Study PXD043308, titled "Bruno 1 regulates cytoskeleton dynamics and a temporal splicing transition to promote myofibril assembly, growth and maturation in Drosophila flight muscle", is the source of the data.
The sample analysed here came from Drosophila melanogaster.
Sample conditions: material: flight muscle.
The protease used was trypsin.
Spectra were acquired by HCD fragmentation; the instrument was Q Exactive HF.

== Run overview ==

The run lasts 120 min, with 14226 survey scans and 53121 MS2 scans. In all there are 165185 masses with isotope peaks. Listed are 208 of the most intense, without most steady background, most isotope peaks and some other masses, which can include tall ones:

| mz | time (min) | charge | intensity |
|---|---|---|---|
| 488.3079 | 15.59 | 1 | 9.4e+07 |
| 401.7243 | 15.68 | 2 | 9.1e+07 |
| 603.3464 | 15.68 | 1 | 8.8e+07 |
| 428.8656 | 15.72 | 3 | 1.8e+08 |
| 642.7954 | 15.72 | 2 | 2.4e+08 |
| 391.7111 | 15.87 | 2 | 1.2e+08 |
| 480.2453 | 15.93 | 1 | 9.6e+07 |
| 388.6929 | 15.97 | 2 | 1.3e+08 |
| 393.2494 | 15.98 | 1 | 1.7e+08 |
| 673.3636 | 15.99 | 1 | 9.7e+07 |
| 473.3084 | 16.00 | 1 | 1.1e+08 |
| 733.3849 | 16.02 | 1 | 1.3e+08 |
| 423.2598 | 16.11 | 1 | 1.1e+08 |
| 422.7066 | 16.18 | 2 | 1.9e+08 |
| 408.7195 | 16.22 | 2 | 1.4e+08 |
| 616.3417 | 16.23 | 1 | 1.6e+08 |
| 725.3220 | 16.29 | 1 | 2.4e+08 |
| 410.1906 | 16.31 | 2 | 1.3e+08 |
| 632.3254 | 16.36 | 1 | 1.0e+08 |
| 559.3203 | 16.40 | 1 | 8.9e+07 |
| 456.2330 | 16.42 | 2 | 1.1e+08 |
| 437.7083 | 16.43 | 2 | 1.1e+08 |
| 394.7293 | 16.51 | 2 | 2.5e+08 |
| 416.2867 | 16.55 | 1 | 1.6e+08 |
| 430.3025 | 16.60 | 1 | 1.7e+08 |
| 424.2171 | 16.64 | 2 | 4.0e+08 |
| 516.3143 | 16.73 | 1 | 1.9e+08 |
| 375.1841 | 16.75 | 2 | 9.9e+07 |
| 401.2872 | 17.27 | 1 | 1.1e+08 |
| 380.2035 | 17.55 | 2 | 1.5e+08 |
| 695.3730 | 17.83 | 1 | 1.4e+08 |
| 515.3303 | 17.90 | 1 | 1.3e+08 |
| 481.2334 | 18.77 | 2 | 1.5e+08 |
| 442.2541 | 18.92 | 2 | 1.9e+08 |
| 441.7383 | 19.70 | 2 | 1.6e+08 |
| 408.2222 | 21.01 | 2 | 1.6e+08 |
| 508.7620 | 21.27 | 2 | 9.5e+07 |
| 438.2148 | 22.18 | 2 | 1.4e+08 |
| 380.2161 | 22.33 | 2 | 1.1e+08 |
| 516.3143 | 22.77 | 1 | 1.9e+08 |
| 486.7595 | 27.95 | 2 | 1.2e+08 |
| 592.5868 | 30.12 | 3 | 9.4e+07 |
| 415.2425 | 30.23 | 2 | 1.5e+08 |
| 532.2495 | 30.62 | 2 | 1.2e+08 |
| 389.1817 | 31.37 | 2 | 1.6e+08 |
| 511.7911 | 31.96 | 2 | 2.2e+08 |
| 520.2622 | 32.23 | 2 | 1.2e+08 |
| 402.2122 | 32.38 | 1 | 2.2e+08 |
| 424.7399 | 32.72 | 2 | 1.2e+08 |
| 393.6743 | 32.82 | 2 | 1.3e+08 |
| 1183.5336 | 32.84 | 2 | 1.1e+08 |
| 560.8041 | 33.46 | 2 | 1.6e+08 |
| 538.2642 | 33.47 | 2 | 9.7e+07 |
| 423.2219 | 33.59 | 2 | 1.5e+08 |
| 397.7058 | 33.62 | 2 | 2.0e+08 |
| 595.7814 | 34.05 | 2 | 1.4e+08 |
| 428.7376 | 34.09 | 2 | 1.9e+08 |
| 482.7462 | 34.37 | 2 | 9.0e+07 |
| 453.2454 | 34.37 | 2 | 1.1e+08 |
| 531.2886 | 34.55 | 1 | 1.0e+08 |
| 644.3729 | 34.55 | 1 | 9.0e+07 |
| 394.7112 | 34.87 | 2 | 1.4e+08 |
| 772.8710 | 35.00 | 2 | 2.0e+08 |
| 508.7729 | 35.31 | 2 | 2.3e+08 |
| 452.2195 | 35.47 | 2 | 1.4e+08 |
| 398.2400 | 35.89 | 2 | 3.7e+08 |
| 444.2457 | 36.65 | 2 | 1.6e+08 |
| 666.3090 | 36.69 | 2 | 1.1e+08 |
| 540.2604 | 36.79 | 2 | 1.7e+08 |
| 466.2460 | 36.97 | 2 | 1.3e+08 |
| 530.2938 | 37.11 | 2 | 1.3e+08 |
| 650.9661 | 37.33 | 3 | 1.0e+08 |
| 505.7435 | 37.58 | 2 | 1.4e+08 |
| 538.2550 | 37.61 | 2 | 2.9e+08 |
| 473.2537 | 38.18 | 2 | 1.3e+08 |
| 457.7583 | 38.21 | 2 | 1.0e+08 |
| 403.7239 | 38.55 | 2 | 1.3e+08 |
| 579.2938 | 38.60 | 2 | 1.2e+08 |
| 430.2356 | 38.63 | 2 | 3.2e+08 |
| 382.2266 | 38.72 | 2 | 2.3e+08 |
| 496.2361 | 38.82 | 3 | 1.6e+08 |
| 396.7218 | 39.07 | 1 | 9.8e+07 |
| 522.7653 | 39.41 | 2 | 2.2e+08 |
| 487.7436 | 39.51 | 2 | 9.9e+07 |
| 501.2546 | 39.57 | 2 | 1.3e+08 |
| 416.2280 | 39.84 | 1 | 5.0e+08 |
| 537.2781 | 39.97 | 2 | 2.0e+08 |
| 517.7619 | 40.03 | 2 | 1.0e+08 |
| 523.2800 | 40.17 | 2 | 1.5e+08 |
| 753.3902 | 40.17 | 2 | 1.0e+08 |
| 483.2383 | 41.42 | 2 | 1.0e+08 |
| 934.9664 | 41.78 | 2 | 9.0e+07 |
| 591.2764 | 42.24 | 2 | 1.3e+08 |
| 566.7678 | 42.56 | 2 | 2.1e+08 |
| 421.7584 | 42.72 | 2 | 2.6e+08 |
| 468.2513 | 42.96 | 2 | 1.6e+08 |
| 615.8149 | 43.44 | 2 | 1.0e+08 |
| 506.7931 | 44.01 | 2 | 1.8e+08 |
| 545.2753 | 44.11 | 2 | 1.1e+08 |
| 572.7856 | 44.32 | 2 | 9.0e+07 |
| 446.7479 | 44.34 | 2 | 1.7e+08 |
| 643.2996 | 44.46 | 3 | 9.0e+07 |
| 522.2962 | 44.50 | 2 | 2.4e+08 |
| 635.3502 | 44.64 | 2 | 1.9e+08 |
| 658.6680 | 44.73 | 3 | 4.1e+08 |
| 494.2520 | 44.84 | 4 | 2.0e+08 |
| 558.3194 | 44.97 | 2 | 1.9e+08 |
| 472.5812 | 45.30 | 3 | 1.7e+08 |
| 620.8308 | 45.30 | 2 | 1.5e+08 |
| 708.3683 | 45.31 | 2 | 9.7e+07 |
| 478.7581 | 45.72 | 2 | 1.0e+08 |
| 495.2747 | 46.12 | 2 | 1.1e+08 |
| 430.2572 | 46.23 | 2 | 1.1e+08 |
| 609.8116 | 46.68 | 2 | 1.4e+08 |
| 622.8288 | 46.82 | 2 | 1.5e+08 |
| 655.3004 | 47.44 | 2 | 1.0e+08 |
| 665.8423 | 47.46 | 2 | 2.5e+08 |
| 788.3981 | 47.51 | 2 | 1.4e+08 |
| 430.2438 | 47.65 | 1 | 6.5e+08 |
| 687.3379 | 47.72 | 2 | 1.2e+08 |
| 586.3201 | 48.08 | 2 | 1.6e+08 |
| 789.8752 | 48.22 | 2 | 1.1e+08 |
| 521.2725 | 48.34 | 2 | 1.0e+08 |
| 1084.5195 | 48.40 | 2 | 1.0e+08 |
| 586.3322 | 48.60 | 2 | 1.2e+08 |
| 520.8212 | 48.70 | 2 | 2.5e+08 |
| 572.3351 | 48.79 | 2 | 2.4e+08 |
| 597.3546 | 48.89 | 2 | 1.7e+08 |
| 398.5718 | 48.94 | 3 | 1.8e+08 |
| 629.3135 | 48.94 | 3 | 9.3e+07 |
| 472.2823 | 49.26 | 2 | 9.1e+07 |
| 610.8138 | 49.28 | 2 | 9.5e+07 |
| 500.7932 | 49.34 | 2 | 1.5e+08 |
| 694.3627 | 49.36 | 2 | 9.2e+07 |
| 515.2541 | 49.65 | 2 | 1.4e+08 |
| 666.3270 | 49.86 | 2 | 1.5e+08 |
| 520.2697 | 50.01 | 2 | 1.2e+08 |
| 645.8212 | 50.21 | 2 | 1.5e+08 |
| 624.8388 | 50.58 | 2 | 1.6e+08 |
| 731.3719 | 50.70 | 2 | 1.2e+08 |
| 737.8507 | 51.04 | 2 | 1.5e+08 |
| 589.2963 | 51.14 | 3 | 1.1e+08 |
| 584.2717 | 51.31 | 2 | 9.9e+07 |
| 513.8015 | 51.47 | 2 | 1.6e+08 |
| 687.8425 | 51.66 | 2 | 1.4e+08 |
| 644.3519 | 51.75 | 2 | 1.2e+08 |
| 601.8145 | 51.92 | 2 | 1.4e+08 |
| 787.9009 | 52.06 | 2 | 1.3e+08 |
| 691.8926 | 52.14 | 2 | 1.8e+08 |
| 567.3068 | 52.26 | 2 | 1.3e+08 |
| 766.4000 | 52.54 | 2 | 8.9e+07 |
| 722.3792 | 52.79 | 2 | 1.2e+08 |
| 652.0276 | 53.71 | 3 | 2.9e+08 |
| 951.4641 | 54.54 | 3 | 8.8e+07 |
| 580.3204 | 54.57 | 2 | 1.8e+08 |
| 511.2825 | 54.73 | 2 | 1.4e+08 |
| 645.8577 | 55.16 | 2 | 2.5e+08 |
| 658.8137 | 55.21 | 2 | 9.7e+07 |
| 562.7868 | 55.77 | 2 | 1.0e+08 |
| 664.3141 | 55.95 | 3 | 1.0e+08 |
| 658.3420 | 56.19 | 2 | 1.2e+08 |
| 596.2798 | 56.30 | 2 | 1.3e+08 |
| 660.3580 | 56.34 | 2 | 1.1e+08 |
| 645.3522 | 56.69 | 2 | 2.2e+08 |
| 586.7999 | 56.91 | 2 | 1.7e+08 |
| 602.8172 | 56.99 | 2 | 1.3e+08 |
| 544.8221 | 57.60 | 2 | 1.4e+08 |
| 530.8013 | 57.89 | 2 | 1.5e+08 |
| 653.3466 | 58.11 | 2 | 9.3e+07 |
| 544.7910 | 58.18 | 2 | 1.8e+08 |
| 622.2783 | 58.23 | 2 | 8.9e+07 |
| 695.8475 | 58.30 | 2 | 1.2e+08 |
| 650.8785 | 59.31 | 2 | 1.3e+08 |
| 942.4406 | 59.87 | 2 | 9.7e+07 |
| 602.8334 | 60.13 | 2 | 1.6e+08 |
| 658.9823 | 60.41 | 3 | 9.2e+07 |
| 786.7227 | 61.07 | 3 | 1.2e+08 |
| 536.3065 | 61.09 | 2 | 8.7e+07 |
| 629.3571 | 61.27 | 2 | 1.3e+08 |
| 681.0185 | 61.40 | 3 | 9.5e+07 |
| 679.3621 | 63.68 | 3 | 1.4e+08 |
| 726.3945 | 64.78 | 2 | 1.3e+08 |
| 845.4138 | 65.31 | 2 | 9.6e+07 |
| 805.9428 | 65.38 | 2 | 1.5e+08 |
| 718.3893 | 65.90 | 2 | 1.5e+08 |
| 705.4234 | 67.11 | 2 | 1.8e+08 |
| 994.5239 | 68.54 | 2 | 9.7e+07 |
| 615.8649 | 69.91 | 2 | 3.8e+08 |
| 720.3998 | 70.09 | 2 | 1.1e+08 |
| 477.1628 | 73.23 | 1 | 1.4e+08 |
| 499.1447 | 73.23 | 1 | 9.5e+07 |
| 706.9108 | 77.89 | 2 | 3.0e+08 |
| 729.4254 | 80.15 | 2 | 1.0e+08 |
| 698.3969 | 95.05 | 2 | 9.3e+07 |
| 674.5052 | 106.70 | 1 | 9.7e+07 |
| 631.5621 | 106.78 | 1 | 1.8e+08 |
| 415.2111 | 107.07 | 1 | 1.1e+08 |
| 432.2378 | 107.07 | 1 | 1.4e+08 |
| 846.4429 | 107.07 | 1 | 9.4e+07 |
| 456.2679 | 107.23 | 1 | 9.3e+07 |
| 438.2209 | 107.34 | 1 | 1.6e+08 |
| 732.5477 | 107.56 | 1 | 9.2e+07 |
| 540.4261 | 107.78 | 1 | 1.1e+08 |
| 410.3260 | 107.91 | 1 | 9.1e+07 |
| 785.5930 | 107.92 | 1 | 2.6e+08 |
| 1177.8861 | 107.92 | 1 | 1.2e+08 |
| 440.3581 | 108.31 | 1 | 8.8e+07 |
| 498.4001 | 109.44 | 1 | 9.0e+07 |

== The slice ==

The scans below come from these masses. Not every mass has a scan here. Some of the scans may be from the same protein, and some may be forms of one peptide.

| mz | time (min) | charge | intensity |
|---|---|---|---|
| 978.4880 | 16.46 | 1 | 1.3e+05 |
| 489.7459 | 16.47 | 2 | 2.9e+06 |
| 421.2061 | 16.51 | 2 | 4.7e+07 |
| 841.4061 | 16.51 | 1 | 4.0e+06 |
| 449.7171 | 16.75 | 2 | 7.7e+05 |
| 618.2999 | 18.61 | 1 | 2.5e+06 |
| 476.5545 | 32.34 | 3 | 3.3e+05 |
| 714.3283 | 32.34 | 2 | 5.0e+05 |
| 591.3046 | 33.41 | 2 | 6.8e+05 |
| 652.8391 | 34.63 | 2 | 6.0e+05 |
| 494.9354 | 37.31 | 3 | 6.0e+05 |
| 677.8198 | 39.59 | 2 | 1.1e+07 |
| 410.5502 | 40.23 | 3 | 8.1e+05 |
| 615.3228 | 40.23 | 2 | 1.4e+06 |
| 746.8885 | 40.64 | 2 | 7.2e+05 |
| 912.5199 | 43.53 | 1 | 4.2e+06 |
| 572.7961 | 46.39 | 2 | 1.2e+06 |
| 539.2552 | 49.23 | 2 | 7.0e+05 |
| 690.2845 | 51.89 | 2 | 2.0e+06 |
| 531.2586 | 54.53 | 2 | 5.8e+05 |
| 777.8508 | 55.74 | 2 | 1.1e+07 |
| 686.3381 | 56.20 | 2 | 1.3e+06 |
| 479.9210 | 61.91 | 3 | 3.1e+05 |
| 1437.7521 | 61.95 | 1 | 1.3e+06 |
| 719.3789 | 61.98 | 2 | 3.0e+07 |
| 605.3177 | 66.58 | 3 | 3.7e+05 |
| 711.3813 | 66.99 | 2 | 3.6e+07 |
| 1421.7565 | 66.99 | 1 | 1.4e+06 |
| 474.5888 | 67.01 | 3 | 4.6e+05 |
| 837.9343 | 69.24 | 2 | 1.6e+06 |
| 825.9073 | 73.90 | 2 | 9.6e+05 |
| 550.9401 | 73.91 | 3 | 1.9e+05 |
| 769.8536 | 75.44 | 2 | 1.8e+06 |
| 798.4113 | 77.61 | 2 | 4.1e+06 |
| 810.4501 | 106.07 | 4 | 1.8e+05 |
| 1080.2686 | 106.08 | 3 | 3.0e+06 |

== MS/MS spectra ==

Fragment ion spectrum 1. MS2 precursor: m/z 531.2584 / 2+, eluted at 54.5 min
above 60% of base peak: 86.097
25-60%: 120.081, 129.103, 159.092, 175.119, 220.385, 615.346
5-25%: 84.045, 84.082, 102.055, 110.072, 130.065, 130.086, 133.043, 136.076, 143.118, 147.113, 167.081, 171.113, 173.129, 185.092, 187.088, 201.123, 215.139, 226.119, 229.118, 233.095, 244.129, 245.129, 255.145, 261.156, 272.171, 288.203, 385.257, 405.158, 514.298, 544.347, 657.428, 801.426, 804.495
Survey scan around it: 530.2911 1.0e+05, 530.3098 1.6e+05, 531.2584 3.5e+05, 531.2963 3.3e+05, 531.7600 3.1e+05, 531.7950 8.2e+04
Peaks accounted for: 175.12: y1, 272.17: y2, 385.26: y3, 514.30: y4, 615.35: y5, 801.43: y6, 255.15: y2-NH3, 102.06: a1, 233.10: a2, 84.05: immonium E-H2O, 86.10: immonium L/I, 159.09: immonium W
Best hit: EMWTELPR
ID confidence: high
Other possibilities: none close
From: Probable small nuclear ribonucleoprotein Sm D2 (SmD2, Q9VI10)

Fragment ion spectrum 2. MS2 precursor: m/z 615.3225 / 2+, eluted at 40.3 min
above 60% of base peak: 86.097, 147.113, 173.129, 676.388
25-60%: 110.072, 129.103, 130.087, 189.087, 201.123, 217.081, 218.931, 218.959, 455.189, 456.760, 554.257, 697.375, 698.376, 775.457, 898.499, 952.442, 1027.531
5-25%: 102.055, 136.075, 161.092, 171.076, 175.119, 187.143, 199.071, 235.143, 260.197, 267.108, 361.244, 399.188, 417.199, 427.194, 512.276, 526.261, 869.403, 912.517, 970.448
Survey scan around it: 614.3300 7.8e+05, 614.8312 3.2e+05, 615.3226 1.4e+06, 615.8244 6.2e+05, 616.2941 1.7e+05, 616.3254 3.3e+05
Peaks accounted for: 147.11: y1, 260.20: y2, 361.24: y3, 676.39: y6, 775.46: y7, 912.52: y8, 456.76: y8++, 189.09: b2, 455.19: b4, 554.26: b5, 869.40: b8, 970.45: b9, 129.10: y1-H2O, 130.09: y1-NH3, 512.28: y9-H2O++, 171.08: b2-H2O, 952.44: b9-H2O, 161.09: a2, 427.19: a4, 526.26: a5, 173.13: int(SL-CO), 199.07: int(SE-H2O), 201.12: int(SL), 217.08: int(SE), 267.11: int(EH), 417.20: int(SLDT), 86.10: immonium L/I, 102.06: immonium E, 110.07: immonium H
Best hit: TSEHVSLDTIK
ID confidence: high
Other possibilities: none close
From: Complex I assembly factor TIMMDC1, mitochondrial (Timmdc1, P81928)

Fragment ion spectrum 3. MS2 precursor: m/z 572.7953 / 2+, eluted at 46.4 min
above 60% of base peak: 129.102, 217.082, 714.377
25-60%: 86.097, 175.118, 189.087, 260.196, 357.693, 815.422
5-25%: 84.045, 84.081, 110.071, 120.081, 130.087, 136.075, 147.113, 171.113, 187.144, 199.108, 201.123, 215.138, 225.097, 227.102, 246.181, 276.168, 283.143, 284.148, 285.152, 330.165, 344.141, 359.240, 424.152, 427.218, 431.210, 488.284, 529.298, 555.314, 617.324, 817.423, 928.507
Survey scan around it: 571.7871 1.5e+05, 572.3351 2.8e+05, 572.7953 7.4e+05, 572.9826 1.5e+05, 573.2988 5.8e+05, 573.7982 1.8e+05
Peaks accounted for: 175.12: y1, 359.24: y3, 488.28: y4, 617.32: y5, 714.38: y6, 357.69: y6++, 815.42: y7, 928.51: y8, 217.08: b2, 330.17: b3, 431.21: b4, 189.09: a2, 171.11: int(TP-CO), 187.14: int(LT-CO), 199.11: int(TP), 215.14: int(LT), 227.10: int(PE), 84.05: immonium E-H2O, 86.10: immonium L/I
Best hit: SELTPEELAR
ID confidence: high
Other possibilities: none close
From: Probable small nuclear ribonucleoprotein Sm D2 (SmD2, Q9VI10)

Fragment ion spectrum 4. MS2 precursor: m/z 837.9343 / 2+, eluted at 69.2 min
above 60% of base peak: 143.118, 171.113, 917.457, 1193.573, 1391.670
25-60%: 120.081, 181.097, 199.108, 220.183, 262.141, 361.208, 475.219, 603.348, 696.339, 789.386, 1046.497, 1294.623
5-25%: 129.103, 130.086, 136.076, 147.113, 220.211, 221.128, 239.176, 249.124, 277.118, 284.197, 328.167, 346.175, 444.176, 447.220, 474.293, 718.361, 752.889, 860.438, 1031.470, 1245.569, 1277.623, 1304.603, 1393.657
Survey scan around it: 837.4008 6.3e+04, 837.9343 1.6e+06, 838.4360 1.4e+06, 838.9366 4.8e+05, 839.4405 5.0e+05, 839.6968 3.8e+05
Peaks accounted for: 147.11: y1, 262.14: y2, 361.21: y3, 474.29: y4, 718.36: y6, 860.44: y8, 917.46: y9, 1046.50: y10, 1193.57: y11, 1294.62: y12, 1391.67: y13, 696.34: y13++, 171.11: b2, 284.20: b3, 129.10: y1-H2O, 130.09: y1-NH3, 143.12: a2, 181.10: int(PT-H2O), 199.11: int(PT), 221.13: int(TF-CO), 249.12: int(TF), 277.12: int(FE), 328.17: int(PTF-H2O), 346.18: int(PTF), 475.22: int(PTFE), 120.08: immonium F
Best hit: GILPTFEGAADEIVDK
ID confidence: high
Other possibilities: none close
From: Complex I assembly factor TIMMDC1, mitochondrial (Timmdc1, P81928)

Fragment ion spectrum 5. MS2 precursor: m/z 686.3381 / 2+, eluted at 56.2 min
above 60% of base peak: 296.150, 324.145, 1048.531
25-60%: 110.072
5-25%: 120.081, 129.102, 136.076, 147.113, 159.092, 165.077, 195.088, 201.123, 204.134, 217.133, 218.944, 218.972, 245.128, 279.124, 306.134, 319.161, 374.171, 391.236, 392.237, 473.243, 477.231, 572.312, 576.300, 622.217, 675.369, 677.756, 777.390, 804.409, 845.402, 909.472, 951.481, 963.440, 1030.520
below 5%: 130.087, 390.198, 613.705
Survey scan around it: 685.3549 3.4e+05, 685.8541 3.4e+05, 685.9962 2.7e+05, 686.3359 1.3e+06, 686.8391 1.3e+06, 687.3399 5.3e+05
Peaks accounted for: 147.11: y1, 204.13: y2, 319.16: y3, 390.20: y4, 477.23: y5, 576.30: y6, 675.37: y7, 804.41: y8, 951.48: y9, 1048.53: y10, 324.15: b2, 129.10: y1-H2O, 130.09: y1-NH3, 1030.52: y10-H2O, 306.13: b2-H2O, 296.15: a2, 217.13: int(PF-CO), 245.13: int(PF), 374.17: int(PFE), 473.24: int(PFEV), 572.31: int(PFEVV), 110.07: immonium H, 120.08: immonium F, 159.09: immonium W
Best hit: HWPFEVVSADGK
ID confidence: high
Other possibilities: none close
From: Heat shock 70 kDa protein cognate 4 (Hsc70-4, P11147)

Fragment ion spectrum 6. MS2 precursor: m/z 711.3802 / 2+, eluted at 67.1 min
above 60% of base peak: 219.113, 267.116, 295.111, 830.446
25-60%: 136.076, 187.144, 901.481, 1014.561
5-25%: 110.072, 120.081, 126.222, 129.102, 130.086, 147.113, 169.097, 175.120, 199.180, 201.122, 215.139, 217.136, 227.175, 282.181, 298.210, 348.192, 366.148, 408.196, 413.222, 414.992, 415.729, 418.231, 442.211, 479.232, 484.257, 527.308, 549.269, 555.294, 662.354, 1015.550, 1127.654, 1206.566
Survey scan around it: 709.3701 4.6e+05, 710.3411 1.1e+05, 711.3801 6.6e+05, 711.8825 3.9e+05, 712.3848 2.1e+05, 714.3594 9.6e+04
Peaks accounted for: 147.11: y1, 418.23: y4, 549.27: y5, 662.35: y6, 830.45: y8, 415.73: y8++, 901.48: y9, 1014.56: y10, 1127.65: y11, 295.11: b2, 408.20: b3, 129.10: y1-H2O, 130.09: y1-NH3, 267.12: a2, 169.10: int(AP), 199.18: int(IL-CO), 227.18: int(IL), 282.18: int(LAP), 298.21: int(ILA), 413.22: int(PAIM), 484.26: int(PAIMA), 555.29: int(PAIMAA), 136.08: immonium Y
Best hit: YMILAPAIMAAEK
ID confidence: high
Other possibilities: none close
From: Isoform 11e of Myosin heavy chain, muscle (Mhc, P05661-13)

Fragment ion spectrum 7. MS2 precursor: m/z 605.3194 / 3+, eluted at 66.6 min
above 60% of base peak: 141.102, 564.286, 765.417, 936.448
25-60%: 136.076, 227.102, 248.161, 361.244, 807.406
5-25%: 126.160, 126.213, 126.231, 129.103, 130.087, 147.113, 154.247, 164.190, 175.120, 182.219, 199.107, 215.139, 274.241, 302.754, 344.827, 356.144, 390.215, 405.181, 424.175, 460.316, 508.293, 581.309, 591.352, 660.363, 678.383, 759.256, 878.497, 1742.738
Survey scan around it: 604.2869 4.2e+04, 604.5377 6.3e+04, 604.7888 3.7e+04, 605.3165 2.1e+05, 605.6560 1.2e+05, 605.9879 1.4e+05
Peaks accounted for: 147.11: y1, 248.16: y2, 361.24: y3, 460.32: y4, 591.35: y5, 678.38: y6, 765.42: y7, 878.50: y8, 581.31: b4, 807.41: b6, 936.45: b7, 129.10: y1-H2O, 130.09: y1-NH3, 564.29: b4-NH3, 199.11: int(PE-CO), 215.14: int(LT), 227.10: int(PE), 356.14: int(PEE), 405.18: int(SSMV)
Best hit: K[Carbamidomethyl]TFFPEEISSMVLTK
ID confidence: low
Other possibilities: [Carbamidomethyl]-KTFFPEEISSMVLTK [very low]
The peaks do not settle the modification site.
From: Heat shock 70 kDa protein cognate 4 (Hsc70-4, P11147), if the peptide is right

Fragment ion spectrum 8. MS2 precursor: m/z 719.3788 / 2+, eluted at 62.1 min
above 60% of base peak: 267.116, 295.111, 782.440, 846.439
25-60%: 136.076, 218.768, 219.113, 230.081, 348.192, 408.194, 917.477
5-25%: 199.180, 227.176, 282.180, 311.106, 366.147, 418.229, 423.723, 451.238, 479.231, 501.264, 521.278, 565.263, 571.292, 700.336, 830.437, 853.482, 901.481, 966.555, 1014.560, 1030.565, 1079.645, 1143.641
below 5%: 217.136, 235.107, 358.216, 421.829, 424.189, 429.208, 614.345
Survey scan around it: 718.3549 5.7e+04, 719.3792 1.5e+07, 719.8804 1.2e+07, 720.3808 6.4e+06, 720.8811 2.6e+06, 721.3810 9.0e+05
Against scan 6, this peptide measures about 16.00 Da heavier. Shared peaks include scan 6's b2, b3 and y4. Shifted by that mass, divided by the ion's charge: scan 6's y5 to 565.26, y8 to 846.44, y8++ to 423.72, y9 to 917.48, y10 to 1030.57.
Peaks accounted for: 418.23: y4, 565.26: y5, 846.44: y8, 423.72: y8++, 917.48: y9, 1030.57: y10, 1143.64: y11, 295.11: b2, 408.19: b3, 521.28: b4, 501.26: y5-CH4SO, 782.44: y8-CH4SO, 853.48: y9-CH4SO, 966.56: y10-CH4SO, 1079.65: y11-CH4SO, 267.12: a2, 199.18: int(IL-CO), 227.18: int(IL), 282.18: int(LAP), 358.22: int(MIL), 571.29: int(PAIM[Oxidation]AA), 136.08: immonium Y
Best hit: YMILAPAIM[Oxidation]AAEK
ID confidence: high
Other possibilities: none close
From: Isoform 11e of Myosin heavy chain, muscle (Mhc, P05661-13)

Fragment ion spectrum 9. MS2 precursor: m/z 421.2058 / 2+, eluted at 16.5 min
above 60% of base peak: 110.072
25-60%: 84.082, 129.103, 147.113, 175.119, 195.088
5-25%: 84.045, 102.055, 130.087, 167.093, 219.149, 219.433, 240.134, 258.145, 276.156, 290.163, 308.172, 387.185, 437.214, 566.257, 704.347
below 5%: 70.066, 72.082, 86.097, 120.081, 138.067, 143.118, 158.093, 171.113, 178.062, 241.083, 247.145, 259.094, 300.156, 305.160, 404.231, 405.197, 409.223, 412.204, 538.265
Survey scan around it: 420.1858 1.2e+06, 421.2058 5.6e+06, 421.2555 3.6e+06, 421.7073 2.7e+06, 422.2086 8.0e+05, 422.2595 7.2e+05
Peaks accounted for: 147.11: y1, 276.16: y2, 405.20: y3, 704.35: y6, 195.09: b2, 308.17: b3, 437.21: b4, 566.26: b5, 129.10: y1-H2O, 130.09: y1-NH3, 258.15: y2-H2O, 387.19: y3-H2O, 290.16: b3-H2O, 167.09: a2, 409.22: a4, 538.27: a5, 412.20: precursor-H2O++, 143.12: int(GL-CO), 171.11: int(GL), 241.08: int(EE-H2O), 259.09: int(EE), 300.16: int(GLE), 84.05: immonium E-H2O, 84.08: immonium K-NH3, 86.10: immonium L/I, 102.06: immonium E, 110.07: immonium H
Best hit: HGLEEEK
ID confidence: high
Other possibilities: none close
From: Translationally-controlled tumor protein homolog (Tctp, Q9VGS2)

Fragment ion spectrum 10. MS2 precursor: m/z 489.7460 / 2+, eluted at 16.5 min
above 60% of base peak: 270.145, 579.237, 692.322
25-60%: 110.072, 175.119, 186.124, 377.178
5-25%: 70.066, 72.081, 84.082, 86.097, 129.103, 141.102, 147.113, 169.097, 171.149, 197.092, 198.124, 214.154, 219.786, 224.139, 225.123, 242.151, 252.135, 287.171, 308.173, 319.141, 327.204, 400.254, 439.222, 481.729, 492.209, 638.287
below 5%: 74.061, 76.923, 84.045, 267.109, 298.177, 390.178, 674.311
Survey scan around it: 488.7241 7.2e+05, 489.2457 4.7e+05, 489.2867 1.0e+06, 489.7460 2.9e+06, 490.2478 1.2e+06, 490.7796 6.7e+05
Peaks accounted for: 175.12: y1, 377.18: y3, 492.21: y4, 579.24: y5, 692.32: y6, 439.22: y7++, 287.17: b2, 400.25: b3, 674.31: y6-H2O, 270.15: b2-NH3, 74.06: a1, 86.10: immonium L/I
Best hit: TK[Carbamidomethyl]ISDSDR
ID confidence: fairly high
Other possibilities: none close
From: Heat shock 70 kDa protein cognate 4 (Hsc70-4, P11147)

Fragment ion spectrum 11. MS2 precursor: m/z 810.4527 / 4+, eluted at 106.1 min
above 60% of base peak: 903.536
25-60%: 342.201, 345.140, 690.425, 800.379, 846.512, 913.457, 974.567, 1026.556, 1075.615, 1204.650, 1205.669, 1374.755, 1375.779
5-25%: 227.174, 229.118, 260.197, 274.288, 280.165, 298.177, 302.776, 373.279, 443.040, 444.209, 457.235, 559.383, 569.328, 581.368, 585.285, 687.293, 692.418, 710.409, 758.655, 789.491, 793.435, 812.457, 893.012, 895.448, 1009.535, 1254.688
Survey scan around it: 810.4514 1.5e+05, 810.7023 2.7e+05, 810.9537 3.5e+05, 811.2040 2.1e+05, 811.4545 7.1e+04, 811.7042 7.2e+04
Peaks accounted for: 260.20: y2, 373.28: y3, 559.38: y5, 690.43: y6, 789.49: y7, 846.51: y8, 903.54: y9, 974.57: y10, 1075.62: y11, 1204.65: y12, 1374.76: y14, 893.01: y18++, 345.14: b3, 444.21: b4, 687.29: b6, 800.38: b7, 913.46: b8, 1026.56: b9, 895.45: b8-H2O, 227.17: int(LL), 229.12: int(EV), 280.17: int(VTP-H2O), 298.18: int(VTP), 342.20: int(DLL), 581.37: int(PLSLGI)
Best hit: SQEVQDLLLLDVTPLSLGIETAGGVMSVLIK
ID confidence: high
Other possibilities: none close
From: Heat shock 70 kDa protein cognate 4 (Hsc70-4, P11147)

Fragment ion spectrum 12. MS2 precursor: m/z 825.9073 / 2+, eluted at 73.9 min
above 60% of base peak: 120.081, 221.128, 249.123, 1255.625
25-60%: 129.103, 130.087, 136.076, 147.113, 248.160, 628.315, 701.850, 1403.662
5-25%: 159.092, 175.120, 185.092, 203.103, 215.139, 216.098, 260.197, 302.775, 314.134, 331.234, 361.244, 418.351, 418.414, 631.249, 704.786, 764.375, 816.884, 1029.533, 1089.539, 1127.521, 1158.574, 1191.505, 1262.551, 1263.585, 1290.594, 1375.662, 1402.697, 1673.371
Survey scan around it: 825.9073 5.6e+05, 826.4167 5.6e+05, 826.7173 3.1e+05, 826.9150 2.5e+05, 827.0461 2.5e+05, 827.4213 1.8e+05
Peaks accounted for: 147.11: y1, 248.16: y2, 361.24: y3, 1029.53: y9, 1158.57: y10, 1255.63: y11, 628.32: y11++, 1402.70: y12, 701.85: y12++, 249.12: b2, 1191.51: b10, 1290.59: b11, 1403.66: b12, 129.10: y1-H2O, 130.09: y1-NH3, 221.13: a2, 1375.66: a12, 215.14: int(LT), 120.08: immonium F
Best hit: TFFPEEISSMVLTK and a sodium ion in place of a proton (+21.982 Da), position not fixed by the fragments
ID confidence: fairly high
Other possibilities: none close
From: Heat shock 70 kDa protein cognate 4 (Hsc70-4, P11147)

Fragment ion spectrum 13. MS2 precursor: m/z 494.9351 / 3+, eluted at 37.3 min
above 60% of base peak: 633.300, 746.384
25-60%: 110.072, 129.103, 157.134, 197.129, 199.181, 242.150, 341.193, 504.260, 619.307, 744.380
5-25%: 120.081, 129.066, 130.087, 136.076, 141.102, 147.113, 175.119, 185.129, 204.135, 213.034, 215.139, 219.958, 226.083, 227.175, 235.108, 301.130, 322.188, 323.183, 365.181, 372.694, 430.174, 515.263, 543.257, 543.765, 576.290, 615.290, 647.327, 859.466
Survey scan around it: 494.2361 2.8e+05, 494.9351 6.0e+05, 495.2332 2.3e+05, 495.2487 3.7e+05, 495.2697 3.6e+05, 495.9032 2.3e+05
Peaks accounted for: 147.11: y1, 543.77: y11++, 185.13: b2, 129.10: y1-H2O, 130.09: y1-NH3, 859.47: b9-H2O, 157.13: a2, 110.07: immonium H
Best hit: AIVIHNAGTVGDTSK
ID confidence: low
Other possibilities: none close
From: Sepiapterin reductase (CG12117, B4F5L3), if the peptide is right

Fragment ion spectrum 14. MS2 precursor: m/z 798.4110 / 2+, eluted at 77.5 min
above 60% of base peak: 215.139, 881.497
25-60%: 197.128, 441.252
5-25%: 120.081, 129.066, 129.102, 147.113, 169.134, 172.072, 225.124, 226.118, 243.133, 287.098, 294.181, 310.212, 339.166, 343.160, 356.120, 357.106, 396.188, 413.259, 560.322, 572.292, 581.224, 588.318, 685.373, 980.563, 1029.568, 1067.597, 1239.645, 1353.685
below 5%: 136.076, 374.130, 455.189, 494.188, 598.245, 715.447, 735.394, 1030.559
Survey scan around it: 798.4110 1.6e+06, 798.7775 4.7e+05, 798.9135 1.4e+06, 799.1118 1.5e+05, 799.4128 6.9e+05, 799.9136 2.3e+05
Peaks accounted for: 147.11: y1, 294.18: y2, 441.25: y3, 572.29: y4, 685.37: y5, 881.50: y7, 980.56: y8, 1067.60: y9, 1239.65: y11, 1353.69: y12, 243.13: b2, 129.10: y1-H2O, 225.12: b2-H2O, 339.17: b3-H2O, 396.19: b4-H2O, 598.25: b6-H2O, 215.14: a2, 169.13: int(VP-CO), 172.07: int(NG), 197.13: int(VP), 287.10: int(NGD), 310.21: int(PVL), 374.13: int(NGDS), 588.32: int(PVLMF), 735.39: int(PVLMFF), 120.08: immonium F
Best hit: EINGDSVPVLMFFK
ID confidence: high
Other possibilities: none close
From: Translationally-controlled tumor protein homolog (Tctp, Q9VGS2)

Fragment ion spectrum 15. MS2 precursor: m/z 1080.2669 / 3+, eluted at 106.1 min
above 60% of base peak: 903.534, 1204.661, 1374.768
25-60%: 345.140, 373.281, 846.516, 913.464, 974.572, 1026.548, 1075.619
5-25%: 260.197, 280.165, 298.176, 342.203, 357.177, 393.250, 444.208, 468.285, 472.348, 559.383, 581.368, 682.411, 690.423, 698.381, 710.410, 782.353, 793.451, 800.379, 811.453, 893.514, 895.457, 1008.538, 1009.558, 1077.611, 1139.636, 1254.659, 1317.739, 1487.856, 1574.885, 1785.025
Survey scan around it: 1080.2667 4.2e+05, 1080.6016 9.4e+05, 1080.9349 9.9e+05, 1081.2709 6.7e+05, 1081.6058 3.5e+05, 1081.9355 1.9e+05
The same neutral mass as scan 11, in a different charge state and at about the same time. The peaks in common include that scan's y5, y6, y8, y9, y10, y11, y12 and y14.
Peaks accounted for: 260.20: y2, 373.28: y3, 472.35: y4, 559.38: y5, 690.42: y6, 846.52: y8, 903.53: y9, 974.57: y10, 1075.62: y11, 1204.66: y12, 1317.74: y13, 1374.77: y14, 1487.86: y15, 1574.89: y16, 1785.03: y18, 345.14: b3, 444.21: b4, 800.38: b7, 913.46: b8, 1026.55: b9, 1139.64: b10, 1254.66: b11, 895.46: b8-H2O, 1008.54: b9-H2O, 280.17: int(VTP-H2O), 298.18: int(VTP), 342.20: int(DLL), 357.18: int(QEV), 468.29: int(PLSLG), 581.37: int(PLSLGI)
Best hit: SQEVQDLLLLDVTPLSLGIETAGGVMSVLIK
ID confidence: high
Other possibilities: none close
From: Heat shock 70 kDa protein cognate 4 (Hsc70-4, P11147)

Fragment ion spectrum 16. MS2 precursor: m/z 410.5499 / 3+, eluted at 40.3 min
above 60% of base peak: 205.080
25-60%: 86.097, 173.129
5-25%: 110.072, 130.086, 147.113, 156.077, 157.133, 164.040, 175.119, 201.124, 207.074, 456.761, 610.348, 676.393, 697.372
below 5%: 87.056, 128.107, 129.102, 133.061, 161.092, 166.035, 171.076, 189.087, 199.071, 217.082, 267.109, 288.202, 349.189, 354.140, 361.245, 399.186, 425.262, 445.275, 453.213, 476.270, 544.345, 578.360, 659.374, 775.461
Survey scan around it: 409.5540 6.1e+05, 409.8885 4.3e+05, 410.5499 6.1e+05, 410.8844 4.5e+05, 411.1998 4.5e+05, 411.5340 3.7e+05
Same neutral mass as scan 2, in a different charge state and at about the same time. The peaks in common include that scan's b2, y1, y3, y6, y7 and y8++.
Peaks accounted for: 147.11: y1, 361.25: y3, 476.27: y4, 676.39: y6, 775.46: y7, 456.76: y8++, 189.09: b2, 129.10: y1-H2O, 130.09: y1-NH3, 171.08: b2-H2O, 161.09: a2, 354.14: int(SEH), 86.10: immonium L/I, 110.07: immonium H
Best hit: TSEHVSLDTIK
ID confidence: high
Other possibilities: none close
From: Complex I assembly factor TIMMDC1, mitochondrial (Timmdc1, P81928)

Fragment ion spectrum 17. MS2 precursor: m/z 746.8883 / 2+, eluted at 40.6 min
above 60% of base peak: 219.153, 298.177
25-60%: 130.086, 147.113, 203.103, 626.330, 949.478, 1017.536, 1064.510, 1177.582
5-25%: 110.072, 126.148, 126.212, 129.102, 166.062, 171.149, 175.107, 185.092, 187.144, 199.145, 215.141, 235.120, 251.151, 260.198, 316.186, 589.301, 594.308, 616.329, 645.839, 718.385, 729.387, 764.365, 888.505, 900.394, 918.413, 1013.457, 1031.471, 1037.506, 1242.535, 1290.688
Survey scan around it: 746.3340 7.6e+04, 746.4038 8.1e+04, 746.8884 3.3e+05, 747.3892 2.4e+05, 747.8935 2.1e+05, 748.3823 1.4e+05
Peaks accounted for: 147.11: y1, 260.20: y2, 764.37: y6, 949.48: y7, 1064.51: y8, 1177.58: y9, 589.30: y9++, 1290.69: y10, 645.84: y10++, 203.10: b2, 316.19: b3, 129.10: y1-H2O, 130.09: y1-NH3, 185.09: b2-H2O, 298.18: b3-H2O, 175.11: a2, 187.14: int(TI-CO), 215.14: int(TI)
Best hit: TTILDK[Carbamidomethyl]C[Carbamidomethyl]NETIK
ID confidence: medium
Other possibilities: none close
From: Heat shock 70 kDa protein cognate 4 (Hsc70-4, P11147), if the peptide is right

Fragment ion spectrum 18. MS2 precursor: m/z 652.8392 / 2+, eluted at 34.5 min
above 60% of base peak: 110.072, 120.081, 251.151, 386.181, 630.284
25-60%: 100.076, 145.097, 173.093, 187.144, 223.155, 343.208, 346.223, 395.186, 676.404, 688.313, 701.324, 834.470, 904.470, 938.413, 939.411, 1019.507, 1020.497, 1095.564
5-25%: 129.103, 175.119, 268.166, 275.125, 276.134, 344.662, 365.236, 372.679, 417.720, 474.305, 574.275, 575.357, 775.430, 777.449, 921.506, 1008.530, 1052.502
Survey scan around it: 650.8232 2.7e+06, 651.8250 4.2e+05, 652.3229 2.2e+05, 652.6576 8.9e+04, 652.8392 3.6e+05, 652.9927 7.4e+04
Peaks accounted for: 775.43: y6, 904.47: y7, 1019.51: y8, 173.09: b2, 129.10: y1-H2O, 268.17: b3-H2O, 145.10: a2
Best hit: ATLDEDNLK[Carbamidomethyl]TK
ID confidence: very low
Other possibilities: none close
From: Heat shock 70 kDa protein cognate 4 (Hsc70-4, P11147), if the peptide is right

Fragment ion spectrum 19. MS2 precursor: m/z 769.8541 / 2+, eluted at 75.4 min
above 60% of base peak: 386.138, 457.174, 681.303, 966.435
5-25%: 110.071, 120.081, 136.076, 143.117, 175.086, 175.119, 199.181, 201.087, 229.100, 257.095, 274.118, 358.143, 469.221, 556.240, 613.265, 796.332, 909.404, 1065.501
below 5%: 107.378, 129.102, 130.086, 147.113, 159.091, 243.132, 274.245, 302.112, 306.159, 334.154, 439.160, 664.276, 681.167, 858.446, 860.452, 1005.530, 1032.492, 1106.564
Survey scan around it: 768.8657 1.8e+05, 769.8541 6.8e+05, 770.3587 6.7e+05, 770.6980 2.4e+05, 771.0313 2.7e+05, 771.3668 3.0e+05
Peaks accounted for: 175.12: y1, 469.22: y3, 681.30: y5, 796.33: y6, 909.40: y7, 966.44: y8, 1065.50: y9, 274.12: b2, 664.28: y5-NH3, 201.09: int(EA), 243.13: int(LE), 136.08: immonium Y
Best hit: C[Carbamidomethyl]LEAVGLDPDMYR
ID confidence: high
Other possibilities: none close
From: Isoform 11e of Myosin heavy chain, muscle (Mhc, P05661-13)

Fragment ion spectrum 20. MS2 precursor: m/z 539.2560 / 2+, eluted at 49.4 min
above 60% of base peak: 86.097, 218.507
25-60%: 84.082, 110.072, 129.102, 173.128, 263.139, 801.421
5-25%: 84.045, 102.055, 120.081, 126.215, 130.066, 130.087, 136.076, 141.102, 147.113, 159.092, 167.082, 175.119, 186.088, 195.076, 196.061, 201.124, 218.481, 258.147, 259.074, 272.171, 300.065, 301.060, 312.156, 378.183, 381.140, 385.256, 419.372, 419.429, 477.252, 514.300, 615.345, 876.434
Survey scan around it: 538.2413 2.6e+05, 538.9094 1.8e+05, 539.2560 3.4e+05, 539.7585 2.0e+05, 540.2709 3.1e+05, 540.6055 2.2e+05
Relative to scan 1, this peptide measures about 16.00 Da heavier. Shared peaks include scan 1's y1, y2, y3, y4, y5 and y6.
Peaks accounted for: 175.12: y1, 272.17: y2, 385.26: y3, 514.30: y4, 615.35: y5, 801.42: y6, 259.07: b2-H2O, 102.06: a1, 84.05: immonium E-H2O, 86.10: immonium L/I, 159.09: immonium W
Best hit: EM[Oxidation]WTELPR
ID confidence: high
Other possibilities: none close
From: Probable small nuclear ribonucleoprotein Sm D2 (SmD2, Q9VI10)
Probably co-isolated: TVGVGWVC[Carbamidomethyl]AK [z=2] - 147.11: y1, 201.12: b2, 258.15: b3, 378.18: y3, 477.25: y4, 876.43: y8

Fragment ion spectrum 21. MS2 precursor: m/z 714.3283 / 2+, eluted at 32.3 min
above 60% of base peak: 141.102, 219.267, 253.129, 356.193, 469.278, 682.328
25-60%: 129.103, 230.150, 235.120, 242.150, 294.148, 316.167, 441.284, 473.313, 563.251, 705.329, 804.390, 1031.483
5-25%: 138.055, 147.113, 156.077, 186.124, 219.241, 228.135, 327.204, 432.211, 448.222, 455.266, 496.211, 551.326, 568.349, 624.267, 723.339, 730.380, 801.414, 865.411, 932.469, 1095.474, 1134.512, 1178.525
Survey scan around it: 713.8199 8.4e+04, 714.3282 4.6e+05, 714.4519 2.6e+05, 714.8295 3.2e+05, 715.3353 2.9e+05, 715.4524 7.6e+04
Peaks accounted for: 147.11: y1, 294.15: y2, 496.21: y4, 624.27: y5, 723.34: y6, 865.41: y8, 1095.47: y10, 448.22: b3, 563.25: b4, 705.33: b6, 804.39: b7, 932.47: b8, 1134.51: b10, 129.10: y1-H2O, 230.15: y2-CH4SO, 432.21: y4-CH4SO, 730.38: y7-CH4SO, 801.41: y8-CH4SO, 316.17: b2-NH3, 682.33: precursor-CH4SO++, 242.15: int(AAV)
Best hit: K[Carbamidomethyl]FDDAAVQSDM[Oxidation]K
ID confidence: fairly high
Other possibilities: [Carbamidomethyl]-KFDDAAVQSDM[Oxidation]K [very low]
The peaks do not settle the modification site.
From: Heat shock 70 kDa protein cognate 4 (Hsc70-4, P11147)

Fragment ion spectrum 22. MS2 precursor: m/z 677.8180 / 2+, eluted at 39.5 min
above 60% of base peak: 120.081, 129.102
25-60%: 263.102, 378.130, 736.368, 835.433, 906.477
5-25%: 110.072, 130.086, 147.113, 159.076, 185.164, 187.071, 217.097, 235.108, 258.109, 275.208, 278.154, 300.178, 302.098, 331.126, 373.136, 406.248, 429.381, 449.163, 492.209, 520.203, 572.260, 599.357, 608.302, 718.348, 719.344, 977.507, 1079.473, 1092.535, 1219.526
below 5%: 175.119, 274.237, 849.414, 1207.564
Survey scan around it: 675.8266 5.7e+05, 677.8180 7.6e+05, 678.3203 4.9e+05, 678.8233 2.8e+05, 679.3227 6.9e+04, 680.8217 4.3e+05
Peaks accounted for: nothing assigned
Best hit: unassigned

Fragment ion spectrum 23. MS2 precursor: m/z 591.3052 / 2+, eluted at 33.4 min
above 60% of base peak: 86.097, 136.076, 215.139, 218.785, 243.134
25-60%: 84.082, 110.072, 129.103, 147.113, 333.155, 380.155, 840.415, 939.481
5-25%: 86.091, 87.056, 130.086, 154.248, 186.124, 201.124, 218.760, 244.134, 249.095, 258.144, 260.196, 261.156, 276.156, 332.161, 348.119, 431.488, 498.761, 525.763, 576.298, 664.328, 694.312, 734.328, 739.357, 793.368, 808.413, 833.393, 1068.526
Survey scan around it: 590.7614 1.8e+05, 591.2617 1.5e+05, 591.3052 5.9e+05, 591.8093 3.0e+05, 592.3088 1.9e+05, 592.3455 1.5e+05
Peaks accounted for: 147.11: y1, 276.16: y2, 576.30: y4, 739.36: y5, 840.42: y6, 939.48: y7, 1068.53: y8, 243.13: b2, 129.10: y1-H2O, 130.09: y1-NH3, 258.14: y2-H2O, 525.76: y8-H2O++, 215.14: a2, 201.12: int(VT), 84.08: immonium K-NH3, 86.10: immonium L/I, 136.08: immonium Y
Best hit: IEVTYK[Carbamidomethyl]DEK
ID confidence: medium
Other possibilities: none close
From: Heat shock 70 kDa protein cognate 4 (Hsc70-4, P11147), if the peptide is right

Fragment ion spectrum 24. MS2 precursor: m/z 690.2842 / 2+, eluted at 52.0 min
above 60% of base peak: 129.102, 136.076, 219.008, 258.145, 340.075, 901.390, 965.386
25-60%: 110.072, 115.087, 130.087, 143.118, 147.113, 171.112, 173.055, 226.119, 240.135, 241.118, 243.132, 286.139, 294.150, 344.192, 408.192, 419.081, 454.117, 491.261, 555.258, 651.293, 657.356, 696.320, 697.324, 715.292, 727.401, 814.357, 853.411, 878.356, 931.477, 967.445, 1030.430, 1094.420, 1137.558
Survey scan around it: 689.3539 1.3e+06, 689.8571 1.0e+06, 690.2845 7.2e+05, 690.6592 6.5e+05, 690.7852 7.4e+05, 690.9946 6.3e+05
Peaks accounted for: 147.11: y1, 294.15: y2, 408.19: y3, 555.26: y4, 715.29: y5, 878.36: y6, 965.39: y7, 1094.42: y8, 173.06: b2, 286.14: b3, 129.10: y1-H2O, 130.09: y1-NH3, 344.19: y3-CH4SO, 491.26: y4-CH4SO, 651.29: y5-CH4SO, 814.36: y6-CH4SO, 901.39: y7-CH4SO, 1030.43: y8-CH4SO, 258.15: a3, 136.08: immonium Y
Best hit: N[Deamidated]GLESYC[Carbamidomethyl]FNM[Oxidation]K
ID confidence: high
Other possibilities: none close
From: Heat shock 70 kDa protein cognate 4 (Hsc70-4, P11147)

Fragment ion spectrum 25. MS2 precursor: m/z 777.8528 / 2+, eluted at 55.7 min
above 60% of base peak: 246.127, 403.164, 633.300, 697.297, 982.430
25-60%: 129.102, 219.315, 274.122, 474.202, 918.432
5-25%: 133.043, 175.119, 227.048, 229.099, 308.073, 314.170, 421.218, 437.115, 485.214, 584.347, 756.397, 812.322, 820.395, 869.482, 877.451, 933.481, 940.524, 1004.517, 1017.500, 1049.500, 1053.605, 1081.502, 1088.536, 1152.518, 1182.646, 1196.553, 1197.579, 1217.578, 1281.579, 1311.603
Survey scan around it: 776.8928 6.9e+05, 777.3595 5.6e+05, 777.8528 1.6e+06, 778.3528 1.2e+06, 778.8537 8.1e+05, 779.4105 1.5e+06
Against scan 19, the neutral mass is about 16.00 Da heavier. Recurring here: scan 19's b2 and y1. Shifted by that mass: that scan's y3 to 485.21, y5 to 697.30, y6 to 812.32, y8 to 982.43, y9 to 1081.50.
Peaks accounted for: 175.12: y1, 485.21: y3, 697.30: y5, 812.32: y6, 982.43: y8, 1081.50: y9, 1281.58: y11, 274.12: b2, 403.16: b3, 474.20: b4, 421.22: y3-CH4SO, 633.30: y5-CH4SO, 918.43: y8-CH4SO, 1017.50: y9-CH4SO, 1088.54: y10-CH4SO, 1217.58: y11-CH4SO, 133.04: a1, 246.13: a2, 314.17: int(LEA)
Best hit: C[Carbamidomethyl]LEAVGLDPDM[Oxidation]YR
ID confidence: high
Other possibilities: none close
From: Isoform 11e of Myosin heavy chain, muscle (Mhc, P05661-13)

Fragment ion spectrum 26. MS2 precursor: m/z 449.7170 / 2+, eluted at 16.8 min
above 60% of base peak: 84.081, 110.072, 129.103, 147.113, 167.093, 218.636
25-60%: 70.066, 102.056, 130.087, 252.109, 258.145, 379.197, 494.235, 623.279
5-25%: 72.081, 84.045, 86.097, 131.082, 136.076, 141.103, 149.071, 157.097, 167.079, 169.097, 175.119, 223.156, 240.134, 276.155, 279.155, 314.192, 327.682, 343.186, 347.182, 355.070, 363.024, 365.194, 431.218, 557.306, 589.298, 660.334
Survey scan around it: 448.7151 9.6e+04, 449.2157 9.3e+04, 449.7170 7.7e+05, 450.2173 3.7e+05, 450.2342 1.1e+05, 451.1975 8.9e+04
Against scan 9, this peptide measures about 57.02 Da heavier. The peaks in common include that scan's y1 and y2. Shifted by that mass: that scan's b2 to 252.11, b3 to 365.19, b4 to 494.24, b5 to 623.28.
Peaks accounted for: 147.11: y1, 276.16: y2, 252.11: b2, 365.19: b3, 494.24: b4, 623.28: b5, 129.10: y1-H2O, 130.09: y1-NH3, 258.15: y2-H2O, 347.18: b3-H2O, 167.09: a1, 84.05: immonium E-H2O, 84.08: immonium K-NH3, 86.10: immonium L/I, 102.06: immonium E, 110.07: immonium H
Best hit: H[Carbamidomethyl]GLEEEK
ID confidence: low
Other possibilities: [Carbamidomethyl]-HGLEEEK [very low]
The peaks do not settle the modification site.
From: Translationally-controlled tumor protein homolog (Tctp, Q9VGS2), if the peptide is right

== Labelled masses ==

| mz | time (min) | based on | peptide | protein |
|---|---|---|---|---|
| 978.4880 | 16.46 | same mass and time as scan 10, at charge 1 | TK[Carbamidomethyl]ISDSDR | Hsc70-4 |
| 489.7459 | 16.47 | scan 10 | TK[Carbamidomethyl]ISDSDR | Hsc70-4 |
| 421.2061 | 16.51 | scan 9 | HGLEEEK | Tctp |
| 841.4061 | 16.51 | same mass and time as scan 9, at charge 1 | HGLEEEK | Tctp |
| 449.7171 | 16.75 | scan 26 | H[Carbamidomethyl]GLEEEK (uncertain) | Tctp, if the peptide is right |
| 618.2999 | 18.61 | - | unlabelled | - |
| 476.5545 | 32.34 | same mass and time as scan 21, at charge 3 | K[Carbamidomethyl]FDDAAVQSDM[Oxidation]K (site uncertain) | Hsc70-4 |
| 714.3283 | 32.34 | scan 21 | K[Carbamidomethyl]FDDAAVQSDM[Oxidation]K (site uncertain) | Hsc70-4 |
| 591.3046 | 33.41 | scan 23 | IEVTYK[Carbamidomethyl]DEK (uncertain) | Hsc70-4, if the peptide is right |
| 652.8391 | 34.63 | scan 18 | ATLDEDNLK[Carbamidomethyl]TK (only a guess) | Hsc70-4, if the peptide is right |
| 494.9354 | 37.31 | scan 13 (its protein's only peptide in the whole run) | AIVIHNAGTVGDTSK (uncertain) | Sepiapterin reductase (B4F5L3), if the peptide is right (rests on one peptide) |
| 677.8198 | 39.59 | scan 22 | unlabelled | - |
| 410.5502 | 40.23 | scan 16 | TSEHVSLDTIK | Timmdc1 |
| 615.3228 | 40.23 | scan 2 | TSEHVSLDTIK | Timmdc1 |
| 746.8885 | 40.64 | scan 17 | TTILDK[Carbamidomethyl]C[Carbamidomethyl]NETIK (uncertain) | Hsc70-4, if the peptide is right |
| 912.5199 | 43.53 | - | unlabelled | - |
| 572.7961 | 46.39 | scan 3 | SELTPEELAR | SmD2 |
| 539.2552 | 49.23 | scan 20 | EM[Oxidation]WTELPR | SmD2 |
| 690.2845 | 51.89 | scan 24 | N[Deamidated]GLESYC[Carbamidomethyl]FNM[Oxidation]K | Hsc70-4 |
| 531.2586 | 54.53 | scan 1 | EMWTELPR | SmD2 |
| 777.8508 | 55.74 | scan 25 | C[Carbamidomethyl]LEAVGLDPDM[Oxidation]YR | Mhc |
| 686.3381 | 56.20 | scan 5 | HWPFEVVSADGK | Hsc70-4 |
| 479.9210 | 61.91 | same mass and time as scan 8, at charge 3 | YMILAPAIM[Oxidation]AAEK | Mhc |
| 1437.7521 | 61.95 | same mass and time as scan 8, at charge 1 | YMILAPAIM[Oxidation]AAEK | Mhc |
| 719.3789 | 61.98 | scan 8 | YMILAPAIM[Oxidation]AAEK | Mhc |
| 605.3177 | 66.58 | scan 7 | K[Carbamidomethyl]TFFPEEISSMVLTK (only a guess) | Hsc70-4, if the peptide is right |
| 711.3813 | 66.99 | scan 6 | YMILAPAIMAAEK | Mhc |
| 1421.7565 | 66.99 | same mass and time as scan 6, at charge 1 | YMILAPAIMAAEK | Mhc |
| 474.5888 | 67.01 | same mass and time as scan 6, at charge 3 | YMILAPAIMAAEK | Mhc |
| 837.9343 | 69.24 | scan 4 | GILPTFEGAADEIVDK | Timmdc1 |
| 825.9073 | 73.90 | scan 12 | TFFPEEISSMVLTK + a sodium ion in place of a proton (+21.982 Da) (site open) | Hsc70-4 |
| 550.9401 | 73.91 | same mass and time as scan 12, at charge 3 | TFFPEEISSMVLTK with a sodium ion in place of a proton (+21.982 Da); the site is not settled | Hsc70-4 |
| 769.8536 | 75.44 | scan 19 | C[Carbamidomethyl]LEAVGLDPDMYR | Mhc |
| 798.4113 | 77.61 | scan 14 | EINGDSVPVLMFFK | Tctp |
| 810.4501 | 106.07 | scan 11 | SQEVQDLLLLDVTPLSLGIETAGGVMSVLIK | Hsc70-4 |
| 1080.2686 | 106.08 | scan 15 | SQEVQDLLLLDVTPLSLGIETAGGVMSVLIK | Hsc70-4 |

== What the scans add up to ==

- Scans 1, 3 and 20: 2 peptides of Probable small nuclear ribonucleoprotein Sm D2 (SmD2, Q9VI10). These scans cover residues 8-17 and 71-78 of its 119 residues.
- Scans 2, 4 and 16: 2 peptides of Complex I assembly factor TIMMDC1, mitochondrial (Timmdc1, P81928). These scans cover residues 14-29 and 251-261 of its 261 residues.
- Scans 5, 10, 11, 12, 15, 21 and 24: 6 peptides of Heat shock 70 kDa protein cognate 4 (Hsc70-4, P11147). These scans cover residues 77-100, 113-126, 385-415, 540-550 and 560-567 of its 651 residues. Scans 7, 17, 18 and 23 may belong here too.
- Scans 6, 8, 19 and 25: 2 peptides of Isoform 11e of Myosin heavy chain, muscle (Mhc, P05661-13). These scans cover residues 723-735 and 744-756 of its 1962 residues.
- Scans 9 and 14: 2 peptides of Translationally-controlled tumor protein homolog (Tctp, Q9VGS2). These scans cover residues 151-171 of its 172 residues. Scan 26 may belong here too.